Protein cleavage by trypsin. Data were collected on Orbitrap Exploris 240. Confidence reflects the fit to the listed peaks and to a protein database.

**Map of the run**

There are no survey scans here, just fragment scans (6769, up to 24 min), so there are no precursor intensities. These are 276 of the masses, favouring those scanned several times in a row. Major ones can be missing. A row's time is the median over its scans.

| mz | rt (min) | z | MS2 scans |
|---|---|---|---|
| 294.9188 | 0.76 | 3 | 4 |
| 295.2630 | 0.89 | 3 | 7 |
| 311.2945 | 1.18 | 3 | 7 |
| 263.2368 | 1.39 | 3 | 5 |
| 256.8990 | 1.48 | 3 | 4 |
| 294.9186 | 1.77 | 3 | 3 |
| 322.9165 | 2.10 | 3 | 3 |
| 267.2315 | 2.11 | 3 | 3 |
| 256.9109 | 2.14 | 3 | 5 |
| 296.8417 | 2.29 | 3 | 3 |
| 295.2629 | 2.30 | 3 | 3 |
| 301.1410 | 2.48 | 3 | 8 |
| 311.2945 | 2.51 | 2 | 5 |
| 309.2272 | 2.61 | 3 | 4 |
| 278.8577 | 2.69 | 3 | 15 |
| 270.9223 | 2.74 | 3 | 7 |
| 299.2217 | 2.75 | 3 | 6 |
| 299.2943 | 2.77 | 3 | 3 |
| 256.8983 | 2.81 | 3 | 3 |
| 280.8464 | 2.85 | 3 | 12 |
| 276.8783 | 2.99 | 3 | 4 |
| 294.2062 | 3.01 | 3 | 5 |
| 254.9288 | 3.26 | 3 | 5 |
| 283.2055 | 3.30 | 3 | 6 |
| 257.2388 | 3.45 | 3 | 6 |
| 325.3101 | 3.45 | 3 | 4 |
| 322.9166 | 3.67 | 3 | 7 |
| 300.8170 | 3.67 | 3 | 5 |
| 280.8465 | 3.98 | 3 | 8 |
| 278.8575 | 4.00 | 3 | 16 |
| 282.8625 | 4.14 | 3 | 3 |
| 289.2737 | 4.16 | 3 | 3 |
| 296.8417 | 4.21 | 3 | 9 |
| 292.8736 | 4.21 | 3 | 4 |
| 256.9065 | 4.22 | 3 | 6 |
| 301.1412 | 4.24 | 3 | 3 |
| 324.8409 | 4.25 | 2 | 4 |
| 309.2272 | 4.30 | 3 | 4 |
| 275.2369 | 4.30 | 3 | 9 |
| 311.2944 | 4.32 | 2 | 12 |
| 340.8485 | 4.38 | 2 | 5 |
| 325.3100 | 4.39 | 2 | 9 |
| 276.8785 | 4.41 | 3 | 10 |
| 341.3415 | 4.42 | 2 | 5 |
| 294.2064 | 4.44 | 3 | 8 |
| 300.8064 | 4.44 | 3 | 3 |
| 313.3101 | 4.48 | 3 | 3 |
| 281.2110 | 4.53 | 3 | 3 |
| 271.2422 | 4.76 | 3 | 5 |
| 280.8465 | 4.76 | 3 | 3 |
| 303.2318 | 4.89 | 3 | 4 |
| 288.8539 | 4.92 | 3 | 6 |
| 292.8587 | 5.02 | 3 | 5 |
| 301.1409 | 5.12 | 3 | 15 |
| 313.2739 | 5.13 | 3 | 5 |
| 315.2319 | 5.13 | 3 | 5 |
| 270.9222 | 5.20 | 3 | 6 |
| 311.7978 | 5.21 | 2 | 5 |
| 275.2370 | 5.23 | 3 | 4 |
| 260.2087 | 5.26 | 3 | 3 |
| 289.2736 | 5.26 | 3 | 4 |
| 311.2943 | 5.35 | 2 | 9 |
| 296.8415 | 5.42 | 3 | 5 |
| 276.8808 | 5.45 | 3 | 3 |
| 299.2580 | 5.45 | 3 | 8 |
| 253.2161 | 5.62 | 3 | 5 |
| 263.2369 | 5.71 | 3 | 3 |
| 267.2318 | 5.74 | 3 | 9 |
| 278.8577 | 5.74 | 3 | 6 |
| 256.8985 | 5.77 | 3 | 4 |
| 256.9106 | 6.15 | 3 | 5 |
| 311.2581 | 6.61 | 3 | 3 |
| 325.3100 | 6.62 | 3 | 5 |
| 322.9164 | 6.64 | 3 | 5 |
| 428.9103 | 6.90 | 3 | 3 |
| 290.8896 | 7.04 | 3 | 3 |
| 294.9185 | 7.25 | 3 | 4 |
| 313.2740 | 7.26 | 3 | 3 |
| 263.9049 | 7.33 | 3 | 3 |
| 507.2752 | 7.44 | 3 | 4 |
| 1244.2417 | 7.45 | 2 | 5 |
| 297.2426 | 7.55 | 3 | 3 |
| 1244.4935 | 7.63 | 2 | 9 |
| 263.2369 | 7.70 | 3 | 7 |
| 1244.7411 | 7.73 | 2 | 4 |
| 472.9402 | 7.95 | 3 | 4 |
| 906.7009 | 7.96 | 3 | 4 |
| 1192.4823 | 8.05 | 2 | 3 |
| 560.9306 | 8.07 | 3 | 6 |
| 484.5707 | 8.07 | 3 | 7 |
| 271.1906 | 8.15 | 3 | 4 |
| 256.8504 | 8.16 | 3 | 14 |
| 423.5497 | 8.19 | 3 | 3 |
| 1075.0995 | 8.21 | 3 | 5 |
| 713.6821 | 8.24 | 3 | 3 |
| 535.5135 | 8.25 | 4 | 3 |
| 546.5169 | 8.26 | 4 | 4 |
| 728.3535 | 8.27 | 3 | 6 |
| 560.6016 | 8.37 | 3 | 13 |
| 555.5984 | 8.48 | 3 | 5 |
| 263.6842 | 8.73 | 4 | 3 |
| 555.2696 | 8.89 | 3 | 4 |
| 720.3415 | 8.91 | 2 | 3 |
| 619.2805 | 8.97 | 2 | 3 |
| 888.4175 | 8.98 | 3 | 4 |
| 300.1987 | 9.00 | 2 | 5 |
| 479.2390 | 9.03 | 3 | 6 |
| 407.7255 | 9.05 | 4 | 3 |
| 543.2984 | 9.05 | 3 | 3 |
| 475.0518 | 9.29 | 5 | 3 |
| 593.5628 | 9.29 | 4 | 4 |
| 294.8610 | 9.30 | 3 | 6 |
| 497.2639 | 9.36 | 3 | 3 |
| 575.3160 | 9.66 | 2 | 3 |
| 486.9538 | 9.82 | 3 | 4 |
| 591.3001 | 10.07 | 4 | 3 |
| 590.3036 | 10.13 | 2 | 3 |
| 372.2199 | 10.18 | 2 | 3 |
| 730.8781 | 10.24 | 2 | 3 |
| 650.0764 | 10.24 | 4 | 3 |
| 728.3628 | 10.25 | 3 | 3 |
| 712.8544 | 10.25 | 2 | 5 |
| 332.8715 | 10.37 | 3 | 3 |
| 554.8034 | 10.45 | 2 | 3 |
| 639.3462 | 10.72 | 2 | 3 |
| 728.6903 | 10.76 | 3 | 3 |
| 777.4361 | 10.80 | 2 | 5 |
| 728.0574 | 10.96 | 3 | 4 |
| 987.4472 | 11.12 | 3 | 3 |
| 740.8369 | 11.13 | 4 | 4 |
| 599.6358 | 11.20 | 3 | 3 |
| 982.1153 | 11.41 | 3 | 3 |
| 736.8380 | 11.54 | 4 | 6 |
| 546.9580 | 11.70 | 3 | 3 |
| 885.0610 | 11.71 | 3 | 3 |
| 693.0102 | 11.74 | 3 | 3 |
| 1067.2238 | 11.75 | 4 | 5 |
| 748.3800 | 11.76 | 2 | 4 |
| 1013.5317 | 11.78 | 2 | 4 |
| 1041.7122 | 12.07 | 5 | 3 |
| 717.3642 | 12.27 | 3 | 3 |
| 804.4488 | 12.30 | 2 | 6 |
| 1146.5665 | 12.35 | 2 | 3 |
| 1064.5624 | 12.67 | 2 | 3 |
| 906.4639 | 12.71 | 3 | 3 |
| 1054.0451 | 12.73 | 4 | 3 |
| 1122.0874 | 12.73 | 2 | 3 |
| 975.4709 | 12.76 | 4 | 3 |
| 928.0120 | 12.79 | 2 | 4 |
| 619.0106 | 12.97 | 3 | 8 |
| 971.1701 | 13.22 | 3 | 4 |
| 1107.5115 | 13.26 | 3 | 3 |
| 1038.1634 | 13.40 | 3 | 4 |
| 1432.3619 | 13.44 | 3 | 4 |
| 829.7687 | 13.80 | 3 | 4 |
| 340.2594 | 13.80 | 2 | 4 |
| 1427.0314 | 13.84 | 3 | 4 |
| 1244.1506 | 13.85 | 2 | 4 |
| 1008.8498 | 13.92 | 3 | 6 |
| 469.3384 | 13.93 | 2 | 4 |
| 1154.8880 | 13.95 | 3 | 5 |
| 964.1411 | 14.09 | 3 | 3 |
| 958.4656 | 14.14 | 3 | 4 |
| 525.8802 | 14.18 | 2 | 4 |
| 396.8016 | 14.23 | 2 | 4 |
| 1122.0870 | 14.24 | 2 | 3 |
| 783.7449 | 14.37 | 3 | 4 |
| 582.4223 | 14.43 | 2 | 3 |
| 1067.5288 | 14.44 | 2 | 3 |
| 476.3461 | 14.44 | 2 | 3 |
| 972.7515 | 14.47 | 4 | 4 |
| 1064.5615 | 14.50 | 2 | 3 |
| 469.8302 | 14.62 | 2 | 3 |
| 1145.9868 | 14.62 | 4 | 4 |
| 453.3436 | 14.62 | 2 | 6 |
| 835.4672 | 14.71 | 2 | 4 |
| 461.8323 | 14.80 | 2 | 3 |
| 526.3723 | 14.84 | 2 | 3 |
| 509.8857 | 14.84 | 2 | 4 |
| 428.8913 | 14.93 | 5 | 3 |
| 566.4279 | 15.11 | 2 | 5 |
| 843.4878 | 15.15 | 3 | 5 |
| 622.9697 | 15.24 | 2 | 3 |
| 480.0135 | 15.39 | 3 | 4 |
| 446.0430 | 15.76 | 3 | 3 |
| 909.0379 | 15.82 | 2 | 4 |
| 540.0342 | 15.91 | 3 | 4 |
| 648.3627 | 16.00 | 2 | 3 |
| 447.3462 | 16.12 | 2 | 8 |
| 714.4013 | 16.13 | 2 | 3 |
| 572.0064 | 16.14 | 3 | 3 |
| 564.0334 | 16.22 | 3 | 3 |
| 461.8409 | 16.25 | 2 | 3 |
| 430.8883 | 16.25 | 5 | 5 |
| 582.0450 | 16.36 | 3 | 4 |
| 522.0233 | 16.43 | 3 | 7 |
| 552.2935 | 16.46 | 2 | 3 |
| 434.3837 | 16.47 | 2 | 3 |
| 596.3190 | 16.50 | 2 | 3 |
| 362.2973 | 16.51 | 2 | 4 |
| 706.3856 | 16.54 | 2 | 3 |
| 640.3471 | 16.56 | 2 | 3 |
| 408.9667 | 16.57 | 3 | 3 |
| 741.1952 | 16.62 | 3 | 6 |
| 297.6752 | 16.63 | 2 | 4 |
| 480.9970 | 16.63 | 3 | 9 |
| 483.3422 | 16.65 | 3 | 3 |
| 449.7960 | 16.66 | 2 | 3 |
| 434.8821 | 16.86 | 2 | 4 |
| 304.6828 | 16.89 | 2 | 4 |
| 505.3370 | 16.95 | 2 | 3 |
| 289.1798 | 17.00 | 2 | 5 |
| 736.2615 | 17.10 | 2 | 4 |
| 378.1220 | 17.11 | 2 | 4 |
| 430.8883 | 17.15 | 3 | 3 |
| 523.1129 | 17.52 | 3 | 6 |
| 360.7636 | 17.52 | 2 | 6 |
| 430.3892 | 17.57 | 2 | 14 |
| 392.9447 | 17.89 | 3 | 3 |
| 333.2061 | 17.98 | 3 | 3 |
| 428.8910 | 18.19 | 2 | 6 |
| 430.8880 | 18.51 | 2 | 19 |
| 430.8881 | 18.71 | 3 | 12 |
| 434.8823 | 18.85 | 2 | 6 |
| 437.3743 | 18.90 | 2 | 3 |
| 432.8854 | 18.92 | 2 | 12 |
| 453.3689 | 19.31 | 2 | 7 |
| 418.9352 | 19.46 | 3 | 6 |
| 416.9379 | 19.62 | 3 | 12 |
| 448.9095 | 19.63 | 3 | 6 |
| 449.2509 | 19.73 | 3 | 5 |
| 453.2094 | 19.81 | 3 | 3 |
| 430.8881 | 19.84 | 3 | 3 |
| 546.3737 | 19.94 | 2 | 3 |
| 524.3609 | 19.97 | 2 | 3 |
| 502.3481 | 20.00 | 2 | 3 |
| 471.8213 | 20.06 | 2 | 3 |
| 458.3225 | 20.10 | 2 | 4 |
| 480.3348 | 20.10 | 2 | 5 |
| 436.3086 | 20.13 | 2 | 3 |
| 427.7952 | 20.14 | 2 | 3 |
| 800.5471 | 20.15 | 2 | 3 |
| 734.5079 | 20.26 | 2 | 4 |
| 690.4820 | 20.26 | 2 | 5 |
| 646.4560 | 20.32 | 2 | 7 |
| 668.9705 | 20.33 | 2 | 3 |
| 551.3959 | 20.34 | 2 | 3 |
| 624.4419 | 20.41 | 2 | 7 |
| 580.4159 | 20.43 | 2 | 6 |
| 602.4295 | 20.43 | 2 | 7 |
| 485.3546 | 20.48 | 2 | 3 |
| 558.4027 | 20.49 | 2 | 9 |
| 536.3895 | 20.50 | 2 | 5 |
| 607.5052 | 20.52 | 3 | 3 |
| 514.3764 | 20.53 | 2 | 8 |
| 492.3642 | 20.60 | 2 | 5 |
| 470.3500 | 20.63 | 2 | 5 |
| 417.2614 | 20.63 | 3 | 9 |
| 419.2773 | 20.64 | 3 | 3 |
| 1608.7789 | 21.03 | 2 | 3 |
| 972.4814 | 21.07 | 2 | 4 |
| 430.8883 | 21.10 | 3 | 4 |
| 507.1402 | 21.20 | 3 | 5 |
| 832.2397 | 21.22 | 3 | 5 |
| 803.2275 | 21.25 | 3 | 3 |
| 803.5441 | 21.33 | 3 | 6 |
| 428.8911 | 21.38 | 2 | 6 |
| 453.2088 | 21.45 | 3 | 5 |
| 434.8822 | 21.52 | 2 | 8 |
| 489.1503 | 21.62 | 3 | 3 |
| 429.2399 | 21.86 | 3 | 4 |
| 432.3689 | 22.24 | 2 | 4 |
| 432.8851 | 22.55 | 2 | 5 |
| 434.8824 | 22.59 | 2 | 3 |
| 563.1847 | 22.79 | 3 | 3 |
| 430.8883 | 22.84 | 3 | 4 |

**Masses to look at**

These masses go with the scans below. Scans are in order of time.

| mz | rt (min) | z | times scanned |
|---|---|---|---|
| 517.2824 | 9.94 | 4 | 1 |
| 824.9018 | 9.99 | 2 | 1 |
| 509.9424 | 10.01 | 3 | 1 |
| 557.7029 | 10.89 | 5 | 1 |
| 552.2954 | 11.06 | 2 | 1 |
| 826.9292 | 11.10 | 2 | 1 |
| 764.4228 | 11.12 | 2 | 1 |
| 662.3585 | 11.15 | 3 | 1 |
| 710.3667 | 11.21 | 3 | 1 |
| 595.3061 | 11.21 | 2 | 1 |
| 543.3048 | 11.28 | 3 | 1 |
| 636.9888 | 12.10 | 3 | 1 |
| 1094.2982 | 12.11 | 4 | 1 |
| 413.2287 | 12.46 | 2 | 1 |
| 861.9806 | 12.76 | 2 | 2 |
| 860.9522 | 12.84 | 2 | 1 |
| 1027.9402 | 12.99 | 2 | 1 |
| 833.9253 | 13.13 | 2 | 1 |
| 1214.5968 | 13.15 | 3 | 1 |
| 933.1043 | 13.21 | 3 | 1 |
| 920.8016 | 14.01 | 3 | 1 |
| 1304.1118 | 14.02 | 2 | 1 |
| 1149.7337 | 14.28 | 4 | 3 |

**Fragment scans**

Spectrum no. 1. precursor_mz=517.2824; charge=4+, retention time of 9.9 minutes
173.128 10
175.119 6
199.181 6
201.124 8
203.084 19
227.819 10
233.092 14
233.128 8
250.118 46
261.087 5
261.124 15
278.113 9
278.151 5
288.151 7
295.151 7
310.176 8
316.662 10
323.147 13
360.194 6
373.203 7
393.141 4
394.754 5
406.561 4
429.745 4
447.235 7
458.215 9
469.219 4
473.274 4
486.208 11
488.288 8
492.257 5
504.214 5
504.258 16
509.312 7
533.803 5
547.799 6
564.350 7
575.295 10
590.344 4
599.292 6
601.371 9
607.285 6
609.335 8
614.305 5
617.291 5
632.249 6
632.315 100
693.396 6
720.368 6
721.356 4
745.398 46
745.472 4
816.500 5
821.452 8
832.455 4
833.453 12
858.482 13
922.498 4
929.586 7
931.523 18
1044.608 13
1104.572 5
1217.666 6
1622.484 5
Peptide call: NYDSKIKPYVLLGAGHYK (confidence 0.99)
Peak labels: 310.176: y2 | 447.235: y3 | 504.258: y4 | 575.295: y5 | 288.151: y5++ | 632.315: y6 | 316.662: y6++ | 745.398: y7 | 373.203: y7++ | 858.482: y8 | 429.745: y8++ | 1217.666: y11 | 609.335: y11++ | 406.561: y11+++ | 278.113: b2 | 393.141: b3 | 721.356: b6 | 261.087: b2-NH3 | 250.118: a2 | 233.128: int(PY-CO) | 261.124: int(PY) | 323.147: int(GAGH) | 360.194: int(PYV) | 473.274: int(PYVL) | 488.288: int(KPYV)

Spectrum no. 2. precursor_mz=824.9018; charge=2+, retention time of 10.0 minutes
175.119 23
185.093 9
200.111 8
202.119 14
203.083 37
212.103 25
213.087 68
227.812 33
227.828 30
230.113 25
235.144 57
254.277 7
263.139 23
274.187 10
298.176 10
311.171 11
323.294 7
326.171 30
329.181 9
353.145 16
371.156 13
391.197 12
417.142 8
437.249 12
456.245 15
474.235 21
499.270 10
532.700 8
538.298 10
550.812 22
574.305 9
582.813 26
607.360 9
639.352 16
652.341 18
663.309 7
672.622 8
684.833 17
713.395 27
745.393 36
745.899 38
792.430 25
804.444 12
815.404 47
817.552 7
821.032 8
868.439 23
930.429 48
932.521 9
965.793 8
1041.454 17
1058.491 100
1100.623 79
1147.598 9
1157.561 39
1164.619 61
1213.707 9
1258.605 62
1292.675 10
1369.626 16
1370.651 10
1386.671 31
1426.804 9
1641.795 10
Peptide call: YVQTVQDYNTYVR (confidence 0.99)
Peak labels: 175.119: y1 | 274.187: y2 | 437.249: y3 | 538.298: y4 | 652.341: y5 | 815.404: y6 | 930.429: y7 | 1058.491: y8 | 1157.561: y9 | 1258.605: y10 | 1386.671: y11 | 263.139: b2 | 391.197: b3 | 1041.454: y8-NH3 | 1369.626: y11-NH3 | 684.833: y11-H2O++ | 474.235: b4-H2O | 235.144: a2 | 311.171: int(VQT-H2O) | 329.181: int(VQT)

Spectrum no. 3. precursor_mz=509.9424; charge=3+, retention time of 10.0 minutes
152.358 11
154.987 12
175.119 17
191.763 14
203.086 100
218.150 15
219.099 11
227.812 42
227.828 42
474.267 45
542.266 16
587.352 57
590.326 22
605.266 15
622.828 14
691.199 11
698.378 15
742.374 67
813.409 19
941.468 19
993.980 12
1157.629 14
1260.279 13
Peptide call: IRELDDAQLDAIR (confidence 0.90)
Peak labels: 175.119: y1 | 474.267: y4 | 587.352: y5 | 742.374: b6 | 813.409: b7 | 941.468: b8 | 698.378: y6-NH3

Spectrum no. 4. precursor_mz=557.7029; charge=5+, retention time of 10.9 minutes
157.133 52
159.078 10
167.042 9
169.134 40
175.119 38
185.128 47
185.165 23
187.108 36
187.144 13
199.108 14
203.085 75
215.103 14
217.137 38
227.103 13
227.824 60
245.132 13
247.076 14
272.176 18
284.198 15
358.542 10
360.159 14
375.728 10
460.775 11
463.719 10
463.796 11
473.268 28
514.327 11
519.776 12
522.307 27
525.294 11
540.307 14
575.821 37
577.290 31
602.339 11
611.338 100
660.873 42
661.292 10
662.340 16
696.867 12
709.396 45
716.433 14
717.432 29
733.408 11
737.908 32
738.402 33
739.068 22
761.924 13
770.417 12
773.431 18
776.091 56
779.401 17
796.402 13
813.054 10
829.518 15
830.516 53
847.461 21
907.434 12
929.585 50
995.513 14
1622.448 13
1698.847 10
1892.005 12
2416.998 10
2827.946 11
Peptide call: IMDVLGRPIDEAGPVATEERLPIHR (confidence 0.99)
Peak labels: 175.119: y1 | 460.775: y7++ | 525.294: y8++ | 575.821: y9++ | 611.338: y10++ | 660.873: y11++ | 709.396: y12++ | 473.268: y12+++ | 737.908: y13++ | 773.431: y14++ | 738.402: y20+++ | 776.091: y21+++ | 847.461: y23+++ | 245.132: b2 | 360.159: b3 | 602.339: y10-H2O++ | 217.137: a2

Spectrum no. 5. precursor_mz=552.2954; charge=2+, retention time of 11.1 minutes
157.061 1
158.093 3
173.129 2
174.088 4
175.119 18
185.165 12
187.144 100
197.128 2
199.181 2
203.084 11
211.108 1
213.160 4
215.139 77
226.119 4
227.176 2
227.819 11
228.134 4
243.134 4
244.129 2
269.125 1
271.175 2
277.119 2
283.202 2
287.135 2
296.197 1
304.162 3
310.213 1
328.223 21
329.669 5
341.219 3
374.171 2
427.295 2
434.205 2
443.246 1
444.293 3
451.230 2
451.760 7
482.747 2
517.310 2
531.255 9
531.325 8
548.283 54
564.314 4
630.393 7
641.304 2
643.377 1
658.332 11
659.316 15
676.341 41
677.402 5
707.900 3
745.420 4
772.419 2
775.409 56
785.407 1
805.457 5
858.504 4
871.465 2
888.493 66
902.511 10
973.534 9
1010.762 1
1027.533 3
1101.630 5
Peptide call: TLNPLNFER (confidence 0.95)
Peak labels: 175.119: y1 | 304.162: y2 | 451.230: y3 | 775.409: y6 | 215.139: b2 | 158.093: y1-NH3 | 287.135: y2-NH3 | 434.205: y3-NH3 | 197.128: b2-H2O | 187.144: a2 | 228.134: int(LN) | 277.119: int(FE)

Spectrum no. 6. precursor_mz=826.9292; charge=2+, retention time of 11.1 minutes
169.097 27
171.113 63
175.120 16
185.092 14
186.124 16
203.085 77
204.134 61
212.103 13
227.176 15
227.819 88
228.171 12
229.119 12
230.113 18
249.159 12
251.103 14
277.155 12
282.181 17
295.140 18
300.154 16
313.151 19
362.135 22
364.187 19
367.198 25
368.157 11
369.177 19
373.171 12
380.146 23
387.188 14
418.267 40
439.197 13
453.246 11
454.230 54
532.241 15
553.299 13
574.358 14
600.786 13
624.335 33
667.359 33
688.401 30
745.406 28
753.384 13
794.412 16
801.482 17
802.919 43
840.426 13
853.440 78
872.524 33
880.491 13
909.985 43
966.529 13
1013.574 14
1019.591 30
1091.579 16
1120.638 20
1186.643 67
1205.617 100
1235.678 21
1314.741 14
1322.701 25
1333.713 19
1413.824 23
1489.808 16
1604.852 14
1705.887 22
Peptide call: AGTTSDTFAINGVTIGK (confidence 0.99)
Peak labels: 204.134: y2 | 418.267: y4 | 574.358: y6 | 688.401: y7 | 801.482: y8 | 872.524: y9 | 1019.591: y10 | 1120.638: y11 | 1235.678: y12 | 1322.701: y13 | 230.113: b3 | 186.124: y2-H2O | 212.103: b3-H2O | 313.151: b4-H2O
Further peaks fit a co-eluting peptide: AVESYLITNGVKPNQLEAVSYGK (3+, m/z 827.44): 171.113: b2 | 300.154: b3 | 367.198: y3 | 387.188: b4 | 454.230: y4 | 553.299: y5 | 624.335: y6 | 753.384: y7 | 1205.617: y11 | 1333.713: y12 | 1489.808: y14

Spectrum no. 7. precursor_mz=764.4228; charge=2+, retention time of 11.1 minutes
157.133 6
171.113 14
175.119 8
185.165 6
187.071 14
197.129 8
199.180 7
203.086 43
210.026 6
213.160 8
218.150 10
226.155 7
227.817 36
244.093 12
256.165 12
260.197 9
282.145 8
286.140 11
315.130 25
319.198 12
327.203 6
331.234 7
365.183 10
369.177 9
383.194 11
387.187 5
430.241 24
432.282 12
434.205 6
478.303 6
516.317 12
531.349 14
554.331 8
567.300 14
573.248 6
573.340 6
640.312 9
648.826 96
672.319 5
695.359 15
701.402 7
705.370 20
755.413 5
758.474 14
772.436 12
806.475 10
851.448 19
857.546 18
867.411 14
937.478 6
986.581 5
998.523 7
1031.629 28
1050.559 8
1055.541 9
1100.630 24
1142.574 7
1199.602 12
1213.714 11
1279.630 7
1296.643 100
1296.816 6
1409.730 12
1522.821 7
Peptide call: ADQLNEVNIVITAK (confidence 0.99)
Peak labels: 218.150: y2 | 319.198: y3 | 432.282: y4 | 531.349: y5 | 758.474: y7 | 857.546: y8 | 986.581: y9 | 1100.630: y10 | 1213.714: y11 | 187.071: b2 | 315.130: b3 | 755.413: precursor-H2O++
Further peaks fit a co-eluting peptide: VADETGVVLLPGSGFGVQHPSAR (3+, m/z 765.07): 171.113: b2 | 175.119: y1 | 286.140: b3 | 430.241: y4 | 567.300: y5 | 573.248: b6 | 672.319: b7 | 695.359: y6 | 851.448: y8 | 998.523: y9 | 1055.541: y10 | 1142.574: y11 | 1296.643: y13 | 1409.730: y14 | 1522.821: y15

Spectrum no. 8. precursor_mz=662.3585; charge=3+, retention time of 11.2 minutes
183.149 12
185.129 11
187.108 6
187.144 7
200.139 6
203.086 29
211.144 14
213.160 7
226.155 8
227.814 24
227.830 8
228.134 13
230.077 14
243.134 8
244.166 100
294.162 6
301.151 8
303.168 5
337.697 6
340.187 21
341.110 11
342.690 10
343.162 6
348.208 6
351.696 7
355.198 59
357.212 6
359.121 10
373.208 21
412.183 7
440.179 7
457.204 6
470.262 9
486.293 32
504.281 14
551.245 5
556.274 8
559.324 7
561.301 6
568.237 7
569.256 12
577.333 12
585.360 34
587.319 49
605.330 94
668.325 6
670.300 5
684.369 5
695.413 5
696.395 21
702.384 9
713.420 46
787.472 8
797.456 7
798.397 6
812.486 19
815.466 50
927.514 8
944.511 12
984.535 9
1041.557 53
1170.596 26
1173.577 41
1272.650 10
Peptide call: KVEFTPLEGGDVQVLEPK (confidence 0.99)
Peak labels: 244.166: y2 | 373.208: y3 | 187.108: y3++ | 486.293: y4 | 585.360: y5 | 713.420: y6 | 812.486: y7 | 927.514: y8 | 984.535: y9 | 1041.557: y10 | 1170.596: y11 | 357.212: b3 | 504.281: b4 | 605.330: b5 | 303.168: b5++ | 702.384: b6 | 351.696: b6++ | 815.466: b7 | 944.511: b8 | 1173.577: b11 | 1272.650: b12 | 226.155: y2-H2O | 355.198: y3-H2O | 695.413: y6-H2O | 696.395: y6-NH3 | 348.208: y6-H2O++ | 211.144: b2-NH3 | 340.187: b3-NH3 | 587.319: b5-H2O | 294.162: b5-H2O++ | 684.369: b6-H2O | 342.690: b6-H2O++ | 797.456: b7-H2O | 577.333: a5 | 787.472: a7 | 200.139: int(VQ-CO) | 213.160: int(VL) | 228.134: int(VQ) | 230.077: int(GGD) | 243.134: int(LE) | 343.162: int(DVQ) | 359.121: int(EGGD) | 470.262: int(QVLE) | 569.256: int(PLEGGD)

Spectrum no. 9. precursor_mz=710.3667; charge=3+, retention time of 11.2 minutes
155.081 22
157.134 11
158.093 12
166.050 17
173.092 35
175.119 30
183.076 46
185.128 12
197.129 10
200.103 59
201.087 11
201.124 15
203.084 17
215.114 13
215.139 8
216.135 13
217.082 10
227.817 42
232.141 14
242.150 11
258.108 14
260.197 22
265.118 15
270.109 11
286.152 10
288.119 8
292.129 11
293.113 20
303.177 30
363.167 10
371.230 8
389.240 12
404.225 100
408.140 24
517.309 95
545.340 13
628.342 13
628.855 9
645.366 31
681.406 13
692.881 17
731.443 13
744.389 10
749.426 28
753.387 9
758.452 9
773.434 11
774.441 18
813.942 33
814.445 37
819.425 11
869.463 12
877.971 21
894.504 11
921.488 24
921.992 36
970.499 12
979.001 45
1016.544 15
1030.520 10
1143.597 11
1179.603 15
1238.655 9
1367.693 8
Peptide call: ATDSQEIQQLRNEVQELK (confidence 0.99)
Peak labels: 260.197: y2 | 389.240: y3 | 628.855: y10++ | 692.881: y11++ | 749.426: y12++ | 813.942: y13++ | 877.971: y14++ | 921.488: y15++ | 979.001: y16++ | 173.092: b2 | 288.119: b3 | 371.230: y3-H2O | 869.463: y14-NH3++ | 155.081: b2-H2O | 270.109: b3-H2O | 814.445: y13++ 13C | 921.992: y15++ 13C

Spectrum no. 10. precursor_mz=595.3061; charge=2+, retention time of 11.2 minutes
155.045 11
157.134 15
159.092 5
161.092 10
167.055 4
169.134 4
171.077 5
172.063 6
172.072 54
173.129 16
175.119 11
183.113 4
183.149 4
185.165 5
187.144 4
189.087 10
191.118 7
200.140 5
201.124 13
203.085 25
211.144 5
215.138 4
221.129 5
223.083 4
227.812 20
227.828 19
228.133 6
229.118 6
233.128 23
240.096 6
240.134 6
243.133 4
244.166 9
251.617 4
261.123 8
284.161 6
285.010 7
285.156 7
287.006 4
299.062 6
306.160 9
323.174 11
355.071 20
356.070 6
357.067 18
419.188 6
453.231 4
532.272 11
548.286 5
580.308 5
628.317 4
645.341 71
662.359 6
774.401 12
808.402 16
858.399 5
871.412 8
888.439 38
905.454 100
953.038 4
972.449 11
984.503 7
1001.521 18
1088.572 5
Peptide call: GNLPYPLEMR (confidence 0.99)
Peak labels: 175.119: y1 | 306.160: y2 | 548.286: y4 | 645.341: y5 | 323.174: y5++ | 808.402: y6 | 905.454: y7 | 453.231: y7++ | 172.072: b2 | 285.156: b3 | 628.317: y5-NH3 | 1001.521: y8-NH3 | 155.045: b2-NH3 | 183.149: int(LP-CO) | 200.140: int(NL-CO) | 211.144: int(LP) | 215.138: int(LE-CO) | 228.133: int(NL) | 233.128: int(PY-CO) | 243.133: int(LE) | 261.123: int(PY)

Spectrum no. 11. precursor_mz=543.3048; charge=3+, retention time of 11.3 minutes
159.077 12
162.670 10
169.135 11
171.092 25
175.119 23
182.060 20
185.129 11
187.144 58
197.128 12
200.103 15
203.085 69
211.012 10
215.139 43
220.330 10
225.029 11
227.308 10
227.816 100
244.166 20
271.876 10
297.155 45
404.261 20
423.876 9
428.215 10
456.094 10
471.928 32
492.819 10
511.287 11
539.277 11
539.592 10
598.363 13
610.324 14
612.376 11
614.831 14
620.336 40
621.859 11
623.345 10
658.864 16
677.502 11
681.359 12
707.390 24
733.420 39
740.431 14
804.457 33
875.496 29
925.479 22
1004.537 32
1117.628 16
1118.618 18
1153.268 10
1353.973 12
Peptide call: ITPAQLEAAITDKTR (confidence 0.99)
Peak labels: 175.119: y1 | 404.261: y3 | 620.336: y5 | 733.420: y6 | 804.457: y7 | 875.496: y8 | 1004.537: y9 | 1117.628: y10 | 623.345: y11++ | 658.864: y12++ | 707.390: y13++ | 471.928: y13+++ | 215.139: b2 | 511.287: b5 | 614.831: y11-NH3++ | 197.128: b2-H2O | 187.144: a2 | 185.129: int(AI) | 200.103: int(AQ) | 297.155: int(PAQ) | 610.324: int(PAQLEA)

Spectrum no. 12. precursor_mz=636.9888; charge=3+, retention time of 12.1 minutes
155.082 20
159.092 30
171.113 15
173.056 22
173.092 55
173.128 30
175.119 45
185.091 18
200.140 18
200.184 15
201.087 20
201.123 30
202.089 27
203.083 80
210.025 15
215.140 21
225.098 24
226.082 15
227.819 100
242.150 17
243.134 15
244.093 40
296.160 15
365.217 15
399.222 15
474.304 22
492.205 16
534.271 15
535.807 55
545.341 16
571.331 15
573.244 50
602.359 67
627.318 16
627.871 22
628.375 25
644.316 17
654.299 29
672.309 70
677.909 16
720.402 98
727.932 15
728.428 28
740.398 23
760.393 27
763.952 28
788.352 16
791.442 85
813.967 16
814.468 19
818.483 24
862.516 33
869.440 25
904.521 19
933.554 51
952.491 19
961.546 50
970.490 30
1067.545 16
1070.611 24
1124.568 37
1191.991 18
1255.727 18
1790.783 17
Peptide call: SHSFNVIGPTEIDFAFK (confidence 0.99)
Peak labels: 365.217: y3 | 627.318: y5 | 740.398: y6 | 869.440: y7 | 970.490: y8 | 1067.545: y9 | 534.271: y9++ | 1124.568: y10 | 225.098: b2 | 573.244: b5 | 672.309: b6 | 952.491: y8-H2O | 654.299: b6-H2O | 644.316: a6
Further peaks fit a co-eluting peptide: TADQAGDGTTTATVLAHAIFKEGLR (4+, m/z 636.83): 173.092: b2 | 175.119: y1 | 602.359: y5 | 862.516: y7 | 933.554: y8 | 1070.611: y9

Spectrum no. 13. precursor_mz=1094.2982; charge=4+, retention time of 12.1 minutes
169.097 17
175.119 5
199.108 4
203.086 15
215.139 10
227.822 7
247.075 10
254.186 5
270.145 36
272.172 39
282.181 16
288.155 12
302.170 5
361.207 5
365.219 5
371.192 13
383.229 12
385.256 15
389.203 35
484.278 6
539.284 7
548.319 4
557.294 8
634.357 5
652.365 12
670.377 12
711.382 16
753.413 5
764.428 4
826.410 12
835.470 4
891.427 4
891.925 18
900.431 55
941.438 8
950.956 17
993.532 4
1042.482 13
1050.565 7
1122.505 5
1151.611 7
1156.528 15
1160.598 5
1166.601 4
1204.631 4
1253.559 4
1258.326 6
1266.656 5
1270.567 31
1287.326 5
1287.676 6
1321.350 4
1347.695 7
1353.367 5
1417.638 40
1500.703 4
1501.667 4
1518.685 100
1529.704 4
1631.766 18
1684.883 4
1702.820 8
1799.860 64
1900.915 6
Peptide call: MDAPTSYIQPESFDRISVVKGPQTVQYANTGSAATVIFER (confidence 0.60)
Peak labels: 175.119: y1 | 764.428: y6 | 835.470: y7 | 993.532: y9 | 1050.565: y10 | 1151.611: y11 | 247.075: b2 | 1160.598: y22-NH3++

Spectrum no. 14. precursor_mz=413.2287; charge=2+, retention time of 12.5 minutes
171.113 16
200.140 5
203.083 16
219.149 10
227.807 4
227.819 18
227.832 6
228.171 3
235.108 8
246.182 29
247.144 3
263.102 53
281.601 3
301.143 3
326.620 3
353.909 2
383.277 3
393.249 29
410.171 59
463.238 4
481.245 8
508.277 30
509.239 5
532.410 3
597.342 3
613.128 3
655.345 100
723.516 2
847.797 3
Peptide call: GLFDFVK (confidence 0.98)
Peak labels: 246.182: y2 | 393.249: y3 | 508.277: y4 | 655.345: y5 | 171.113: b2 | 228.171: y2-H2O | 219.149: int(FV-CO) | 235.108: int(FD-CO) | 247.144: int(FV) | 263.102: int(FD) | 410.171: int(FDF) | 509.239: int(FDFV)

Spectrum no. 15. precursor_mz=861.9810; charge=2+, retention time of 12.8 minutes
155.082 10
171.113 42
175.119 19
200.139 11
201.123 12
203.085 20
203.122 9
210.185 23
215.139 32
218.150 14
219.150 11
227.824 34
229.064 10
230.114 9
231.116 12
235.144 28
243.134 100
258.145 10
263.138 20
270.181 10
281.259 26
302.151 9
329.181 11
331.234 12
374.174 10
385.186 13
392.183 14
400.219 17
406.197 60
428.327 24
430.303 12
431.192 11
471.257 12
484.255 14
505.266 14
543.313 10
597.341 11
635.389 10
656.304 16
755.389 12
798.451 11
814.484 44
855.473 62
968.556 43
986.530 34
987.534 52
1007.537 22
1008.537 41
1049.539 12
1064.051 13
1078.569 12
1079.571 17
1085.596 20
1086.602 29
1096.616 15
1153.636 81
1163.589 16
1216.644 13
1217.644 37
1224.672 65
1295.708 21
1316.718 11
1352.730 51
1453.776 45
Peptide call: VAVTGAAGQIGYSLLFR (confidence 0.99)
Peak labels: 175.119: y1 | 635.389: y5 | 798.451: y6 | 855.473: y7 | 968.556: y8 | 1096.616: y9 | 1153.636: y10 | 1224.672: y11 | 1295.708: y12 | 1352.730: y13 | 1453.776: y14 | 171.113: b2 | 270.181: b3 | 230.114: int(TGA) | 258.145: int(VTG) | 329.181: int(AVTG)
Further peaks fit a co-eluting peptide: IEYVMVGDPTWVLAK (2+, m/z 860.95): 218.150: y2 | 243.134: b2 | 331.234: y3 | 406.197: b3 | 430.303: y4 | 505.266: b4 | 814.484: y7 | 986.530: y9 | 1085.596: y10 | 1216.644: y11

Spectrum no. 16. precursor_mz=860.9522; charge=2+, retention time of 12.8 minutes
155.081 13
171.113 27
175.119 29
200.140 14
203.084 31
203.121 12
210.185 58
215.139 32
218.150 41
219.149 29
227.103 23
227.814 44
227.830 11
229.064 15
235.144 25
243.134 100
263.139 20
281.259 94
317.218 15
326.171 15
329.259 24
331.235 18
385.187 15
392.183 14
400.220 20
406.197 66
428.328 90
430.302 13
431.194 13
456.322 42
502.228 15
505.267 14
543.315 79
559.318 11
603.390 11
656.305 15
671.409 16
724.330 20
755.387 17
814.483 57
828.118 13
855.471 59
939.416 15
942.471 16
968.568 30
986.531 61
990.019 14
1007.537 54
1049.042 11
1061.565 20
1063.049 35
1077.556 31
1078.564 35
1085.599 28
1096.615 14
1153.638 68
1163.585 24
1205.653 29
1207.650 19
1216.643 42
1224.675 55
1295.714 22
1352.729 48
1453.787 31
Peptide call: IEYVMVGDPTWVLAK (confidence 0.99)
Peak labels: 218.150: y2 | 331.235: y3 | 430.302: y4 | 814.483: y7 | 986.531: y9 | 1085.599: y10 | 1216.643: y11 | 243.134: b2 | 406.197: b3 | 505.267: b4 | 200.140: y2-H2O | 215.139: a2 | 385.187: int(PTW) | 392.183: int(EYV)

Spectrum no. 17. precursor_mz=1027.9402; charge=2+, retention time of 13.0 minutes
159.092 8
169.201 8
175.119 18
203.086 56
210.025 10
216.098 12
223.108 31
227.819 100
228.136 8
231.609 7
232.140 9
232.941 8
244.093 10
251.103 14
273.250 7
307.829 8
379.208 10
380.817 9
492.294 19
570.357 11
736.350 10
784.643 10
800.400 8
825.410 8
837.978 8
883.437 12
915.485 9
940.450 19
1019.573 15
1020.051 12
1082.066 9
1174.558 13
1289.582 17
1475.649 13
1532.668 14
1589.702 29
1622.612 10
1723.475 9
Peptide call: SYSQGGGEDFSGFEDLFGR (confidence 0.99)
Peak labels: 175.119: y1 | 232.140: y2 | 379.208: y3 | 492.294: y4 | 883.437: y7 | 940.450: y8 | 1174.558: y10 | 1289.582: y11 | 1475.649: y13 | 1532.668: y14 | 1589.702: y15 | 251.103: b2 | 223.108: a2 | 244.093: int(GGE)

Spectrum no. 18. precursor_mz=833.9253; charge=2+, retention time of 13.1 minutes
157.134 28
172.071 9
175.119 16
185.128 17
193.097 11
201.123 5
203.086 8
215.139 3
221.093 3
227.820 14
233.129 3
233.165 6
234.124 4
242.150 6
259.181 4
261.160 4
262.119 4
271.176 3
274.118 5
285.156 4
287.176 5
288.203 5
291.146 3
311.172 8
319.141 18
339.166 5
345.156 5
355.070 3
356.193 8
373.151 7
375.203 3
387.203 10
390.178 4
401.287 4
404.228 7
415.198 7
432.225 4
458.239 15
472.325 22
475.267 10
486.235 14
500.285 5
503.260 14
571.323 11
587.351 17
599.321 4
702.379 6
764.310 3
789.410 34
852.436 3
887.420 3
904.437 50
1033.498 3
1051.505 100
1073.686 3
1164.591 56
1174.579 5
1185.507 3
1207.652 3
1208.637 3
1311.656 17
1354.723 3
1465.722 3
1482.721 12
Peptide call: ALGNFLFDSDDAIIR (confidence 0.99)
Peak labels: 175.119: y1 | 288.203: y2 | 401.287: y3 | 472.325: y4 | 587.351: y5 | 702.379: y6 | 789.410: y7 | 904.437: y8 | 1051.505: y9 | 1164.591: y10 | 1311.656: y11 | 1482.721: y13 | 185.128: b2 | 242.150: b3 | 356.193: b4 | 503.260: b5 | 271.176: y2-NH3 | 1033.498: y9-H2O | 339.166: b4-NH3 | 486.235: b5-NH3 | 599.321: b6-NH3 | 157.134: a2 | 475.267: a5 | 172.071: int(GN) | 233.165: int(FL-CO) | 234.124: int(NF-CO) | 261.160: int(FL) | 262.119: int(NF) | 285.156: int(LGN) | 319.141: int(GNF) | 375.203: int(NFL) | 432.225: int(LGNF)

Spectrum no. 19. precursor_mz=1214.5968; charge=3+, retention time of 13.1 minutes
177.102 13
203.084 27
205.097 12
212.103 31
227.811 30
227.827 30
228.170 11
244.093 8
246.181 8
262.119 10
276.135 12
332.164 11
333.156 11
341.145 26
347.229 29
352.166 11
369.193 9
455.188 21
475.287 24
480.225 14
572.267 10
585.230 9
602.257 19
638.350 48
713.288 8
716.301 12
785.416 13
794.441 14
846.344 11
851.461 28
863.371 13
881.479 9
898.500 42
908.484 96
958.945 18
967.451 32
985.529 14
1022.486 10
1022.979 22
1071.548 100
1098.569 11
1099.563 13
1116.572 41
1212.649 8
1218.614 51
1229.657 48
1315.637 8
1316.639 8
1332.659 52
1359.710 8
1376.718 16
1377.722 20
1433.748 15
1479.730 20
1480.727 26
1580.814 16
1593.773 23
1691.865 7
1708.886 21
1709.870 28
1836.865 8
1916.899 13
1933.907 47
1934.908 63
Peptide call: VKVDTQNISMIFGFQPNENFNFYGGGVYQTVK (confidence 0.99)
Peak labels: 246.181: y2 | 347.229: y3 | 475.287: y4 | 638.350: y5 | 794.441: y7 | 851.461: y8 | 908.484: y9 | 1071.548: y10 | 1218.614: y11 | 1332.659: y12 | 1479.730: y13 | 1593.773: y14 | 1836.865: y16 | 1933.907: y17 | 967.451: y17++ | 228.170: b2 | 785.416: b7 | 898.500: b8 | 985.529: b9 | 1116.572: b10 | 1229.657: b11 | 1376.718: b12 | 1433.748: b13 | 1580.814: b14 | 1708.886: b15 | 1315.637: y12-NH3 | 958.945: y17-NH3++ | 1022.486: y18-H2O++ | 1022.979: y18-NH3++ | 881.479: b8-NH3 | 1098.569: b10-H2O | 177.102: int(FG-CO) | 205.097: int(FG) | 212.103: int(PN) | 244.093: int(NE) | 262.119: int(NF) | 276.135: int(FQ) | 332.164: int(ISM) | 333.156: int(GFQ) | 341.145: int(PNE) | 352.166: int(FGF) | 455.188: int(PNEN) | 480.225: int(FGFQ) | 602.257: int(PNENF) | 716.301: int(PNENFN) | 1099.563: b10-H2O 13C | 1316.639: y12-NH3 13C | 1377.722: b12 13C | 1480.727: y13 13C | 1934.908: y17 13C

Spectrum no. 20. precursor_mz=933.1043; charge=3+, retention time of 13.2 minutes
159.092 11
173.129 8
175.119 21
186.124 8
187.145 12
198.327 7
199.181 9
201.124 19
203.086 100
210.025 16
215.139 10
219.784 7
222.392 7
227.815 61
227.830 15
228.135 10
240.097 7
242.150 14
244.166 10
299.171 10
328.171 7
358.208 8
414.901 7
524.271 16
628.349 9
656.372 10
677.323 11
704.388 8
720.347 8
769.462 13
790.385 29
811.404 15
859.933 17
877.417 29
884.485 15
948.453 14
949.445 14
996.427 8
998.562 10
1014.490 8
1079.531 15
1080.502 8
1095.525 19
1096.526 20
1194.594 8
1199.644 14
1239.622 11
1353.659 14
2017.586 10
Peptide call: MPVYEDYQEQLDSPFADIANIGGPK (confidence 0.90)
Peak labels: 244.166: y2 | 358.208: y4 | 656.372: y7 | 769.462: y8 | 884.485: y9 | 1199.644: y12 | 328.171: b3

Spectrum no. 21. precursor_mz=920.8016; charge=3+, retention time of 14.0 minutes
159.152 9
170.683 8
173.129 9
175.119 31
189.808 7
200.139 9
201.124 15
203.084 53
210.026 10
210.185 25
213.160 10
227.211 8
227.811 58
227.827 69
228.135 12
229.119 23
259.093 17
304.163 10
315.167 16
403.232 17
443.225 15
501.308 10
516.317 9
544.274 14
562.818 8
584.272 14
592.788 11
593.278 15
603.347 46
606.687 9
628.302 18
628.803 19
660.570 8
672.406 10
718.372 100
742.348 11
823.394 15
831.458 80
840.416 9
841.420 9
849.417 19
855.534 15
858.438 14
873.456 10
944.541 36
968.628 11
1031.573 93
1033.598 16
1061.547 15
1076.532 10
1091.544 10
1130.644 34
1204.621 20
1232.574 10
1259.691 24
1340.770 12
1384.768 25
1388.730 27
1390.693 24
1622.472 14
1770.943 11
Peptide call: SNLQTNTVQDTAVEEVSLLDSIVER (confidence 0.98)
Peak labels: 175.119: y1 | 304.163: y2 | 403.232: y3 | 516.317: y4 | 603.347: y5 | 718.372: y6 | 831.458: y7 | 944.541: y8 | 1031.573: y9 | 1130.644: y10 | 1259.691: y11 | 1388.730: y12 | 315.167: b3 | 443.225: b4 | 544.274: b5 | 858.438: b8 | 742.348: b7-NH3 | 840.416: b8-H2O | 173.129: int(TV-CO) | 200.139: int(NL-CO) | 201.124: int(TV) | 213.160: int(IV) | 228.135: int(NL) | 229.119: int(VE) | 259.093: int(EE) | 841.420: b8-H2O 13C

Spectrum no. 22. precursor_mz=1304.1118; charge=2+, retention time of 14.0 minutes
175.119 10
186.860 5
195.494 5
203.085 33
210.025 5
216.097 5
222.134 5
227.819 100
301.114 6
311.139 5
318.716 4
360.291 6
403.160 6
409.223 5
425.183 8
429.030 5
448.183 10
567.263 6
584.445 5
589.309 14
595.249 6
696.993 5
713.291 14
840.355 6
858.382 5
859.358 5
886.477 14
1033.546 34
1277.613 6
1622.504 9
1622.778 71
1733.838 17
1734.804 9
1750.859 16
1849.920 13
Peptide call: FGENFYVQPTFEDFPTVWVER (confidence 0.99)
Peak labels: 175.119: y1 | 589.309: y4 | 886.477: y7 | 1033.546: y8 | 1277.613: y10 | 1622.778: y13 | 1750.859: y14 | 1849.920: y15 | 448.183: b4 | 595.249: b5 | 840.355: b7-NH3 | 301.114: int(GEN) | 311.139: int(FY) | 425.183: int(NFY)

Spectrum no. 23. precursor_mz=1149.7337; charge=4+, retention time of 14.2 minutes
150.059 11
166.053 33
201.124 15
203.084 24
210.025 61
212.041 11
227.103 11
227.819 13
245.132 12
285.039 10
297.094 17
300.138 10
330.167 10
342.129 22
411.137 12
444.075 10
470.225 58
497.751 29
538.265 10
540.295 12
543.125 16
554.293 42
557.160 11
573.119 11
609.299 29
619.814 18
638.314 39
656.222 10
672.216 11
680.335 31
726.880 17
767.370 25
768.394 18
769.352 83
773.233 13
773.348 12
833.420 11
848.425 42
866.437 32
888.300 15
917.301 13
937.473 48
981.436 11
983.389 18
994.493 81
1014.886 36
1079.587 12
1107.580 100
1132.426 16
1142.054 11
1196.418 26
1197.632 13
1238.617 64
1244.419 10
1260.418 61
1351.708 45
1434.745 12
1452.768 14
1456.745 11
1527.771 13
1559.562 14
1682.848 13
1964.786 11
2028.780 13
Peptide call: unassigned

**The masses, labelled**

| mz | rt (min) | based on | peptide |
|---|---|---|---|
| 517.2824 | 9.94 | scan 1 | NYDSKIKPYVLLGAGHYK |
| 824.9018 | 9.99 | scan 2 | YVQTVQDYNTYVR |
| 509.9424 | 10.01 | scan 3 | IRELDDAQLDAIR |
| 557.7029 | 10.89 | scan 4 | IMDVLGRPIDEAGPVATEERLPIHR |
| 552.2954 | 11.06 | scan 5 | TLNPLNFER |
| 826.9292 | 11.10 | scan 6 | AGTTSDTFAINGVTIGK |
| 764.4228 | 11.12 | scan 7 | ADQLNEVNIVITAK |
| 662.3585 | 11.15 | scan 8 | KVEFTPLEGGDVQVLEPK |
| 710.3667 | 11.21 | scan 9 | ATDSQEIQQLRNEVQELK |
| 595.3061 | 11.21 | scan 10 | GNLPYPLEMR |
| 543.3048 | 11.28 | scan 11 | ITPAQLEAAITDKTR |
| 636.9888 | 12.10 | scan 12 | SHSFNVIGPTEIDFAFK |
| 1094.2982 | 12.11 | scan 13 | MDAPTSYIQPESFDRISVVKGPQTVQYANTGSAATVIFER (uncertain) |
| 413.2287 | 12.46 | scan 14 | GLFDFVK |
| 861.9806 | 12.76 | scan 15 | VAVTGAAGQIGYSLLFR |
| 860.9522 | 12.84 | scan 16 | IEYVMVGDPTWVLAK |
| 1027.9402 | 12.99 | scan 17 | SYSQGGGEDFSGFEDLFGR |
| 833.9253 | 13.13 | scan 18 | ALGNFLFDSDDAIIR |
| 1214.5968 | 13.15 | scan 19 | VKVDTQNISMIFGFQPNENFNFYGGGVYQTVK |
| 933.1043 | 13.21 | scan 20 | MPVYEDYQEQLDSPFADIANIGGPK |
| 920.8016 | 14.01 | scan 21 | SNLQTNTVQDTAVEEVSLLDSIVER |
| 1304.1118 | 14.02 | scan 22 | FGENFYVQPTFEDFPTVWVER |
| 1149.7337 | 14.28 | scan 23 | not assigned |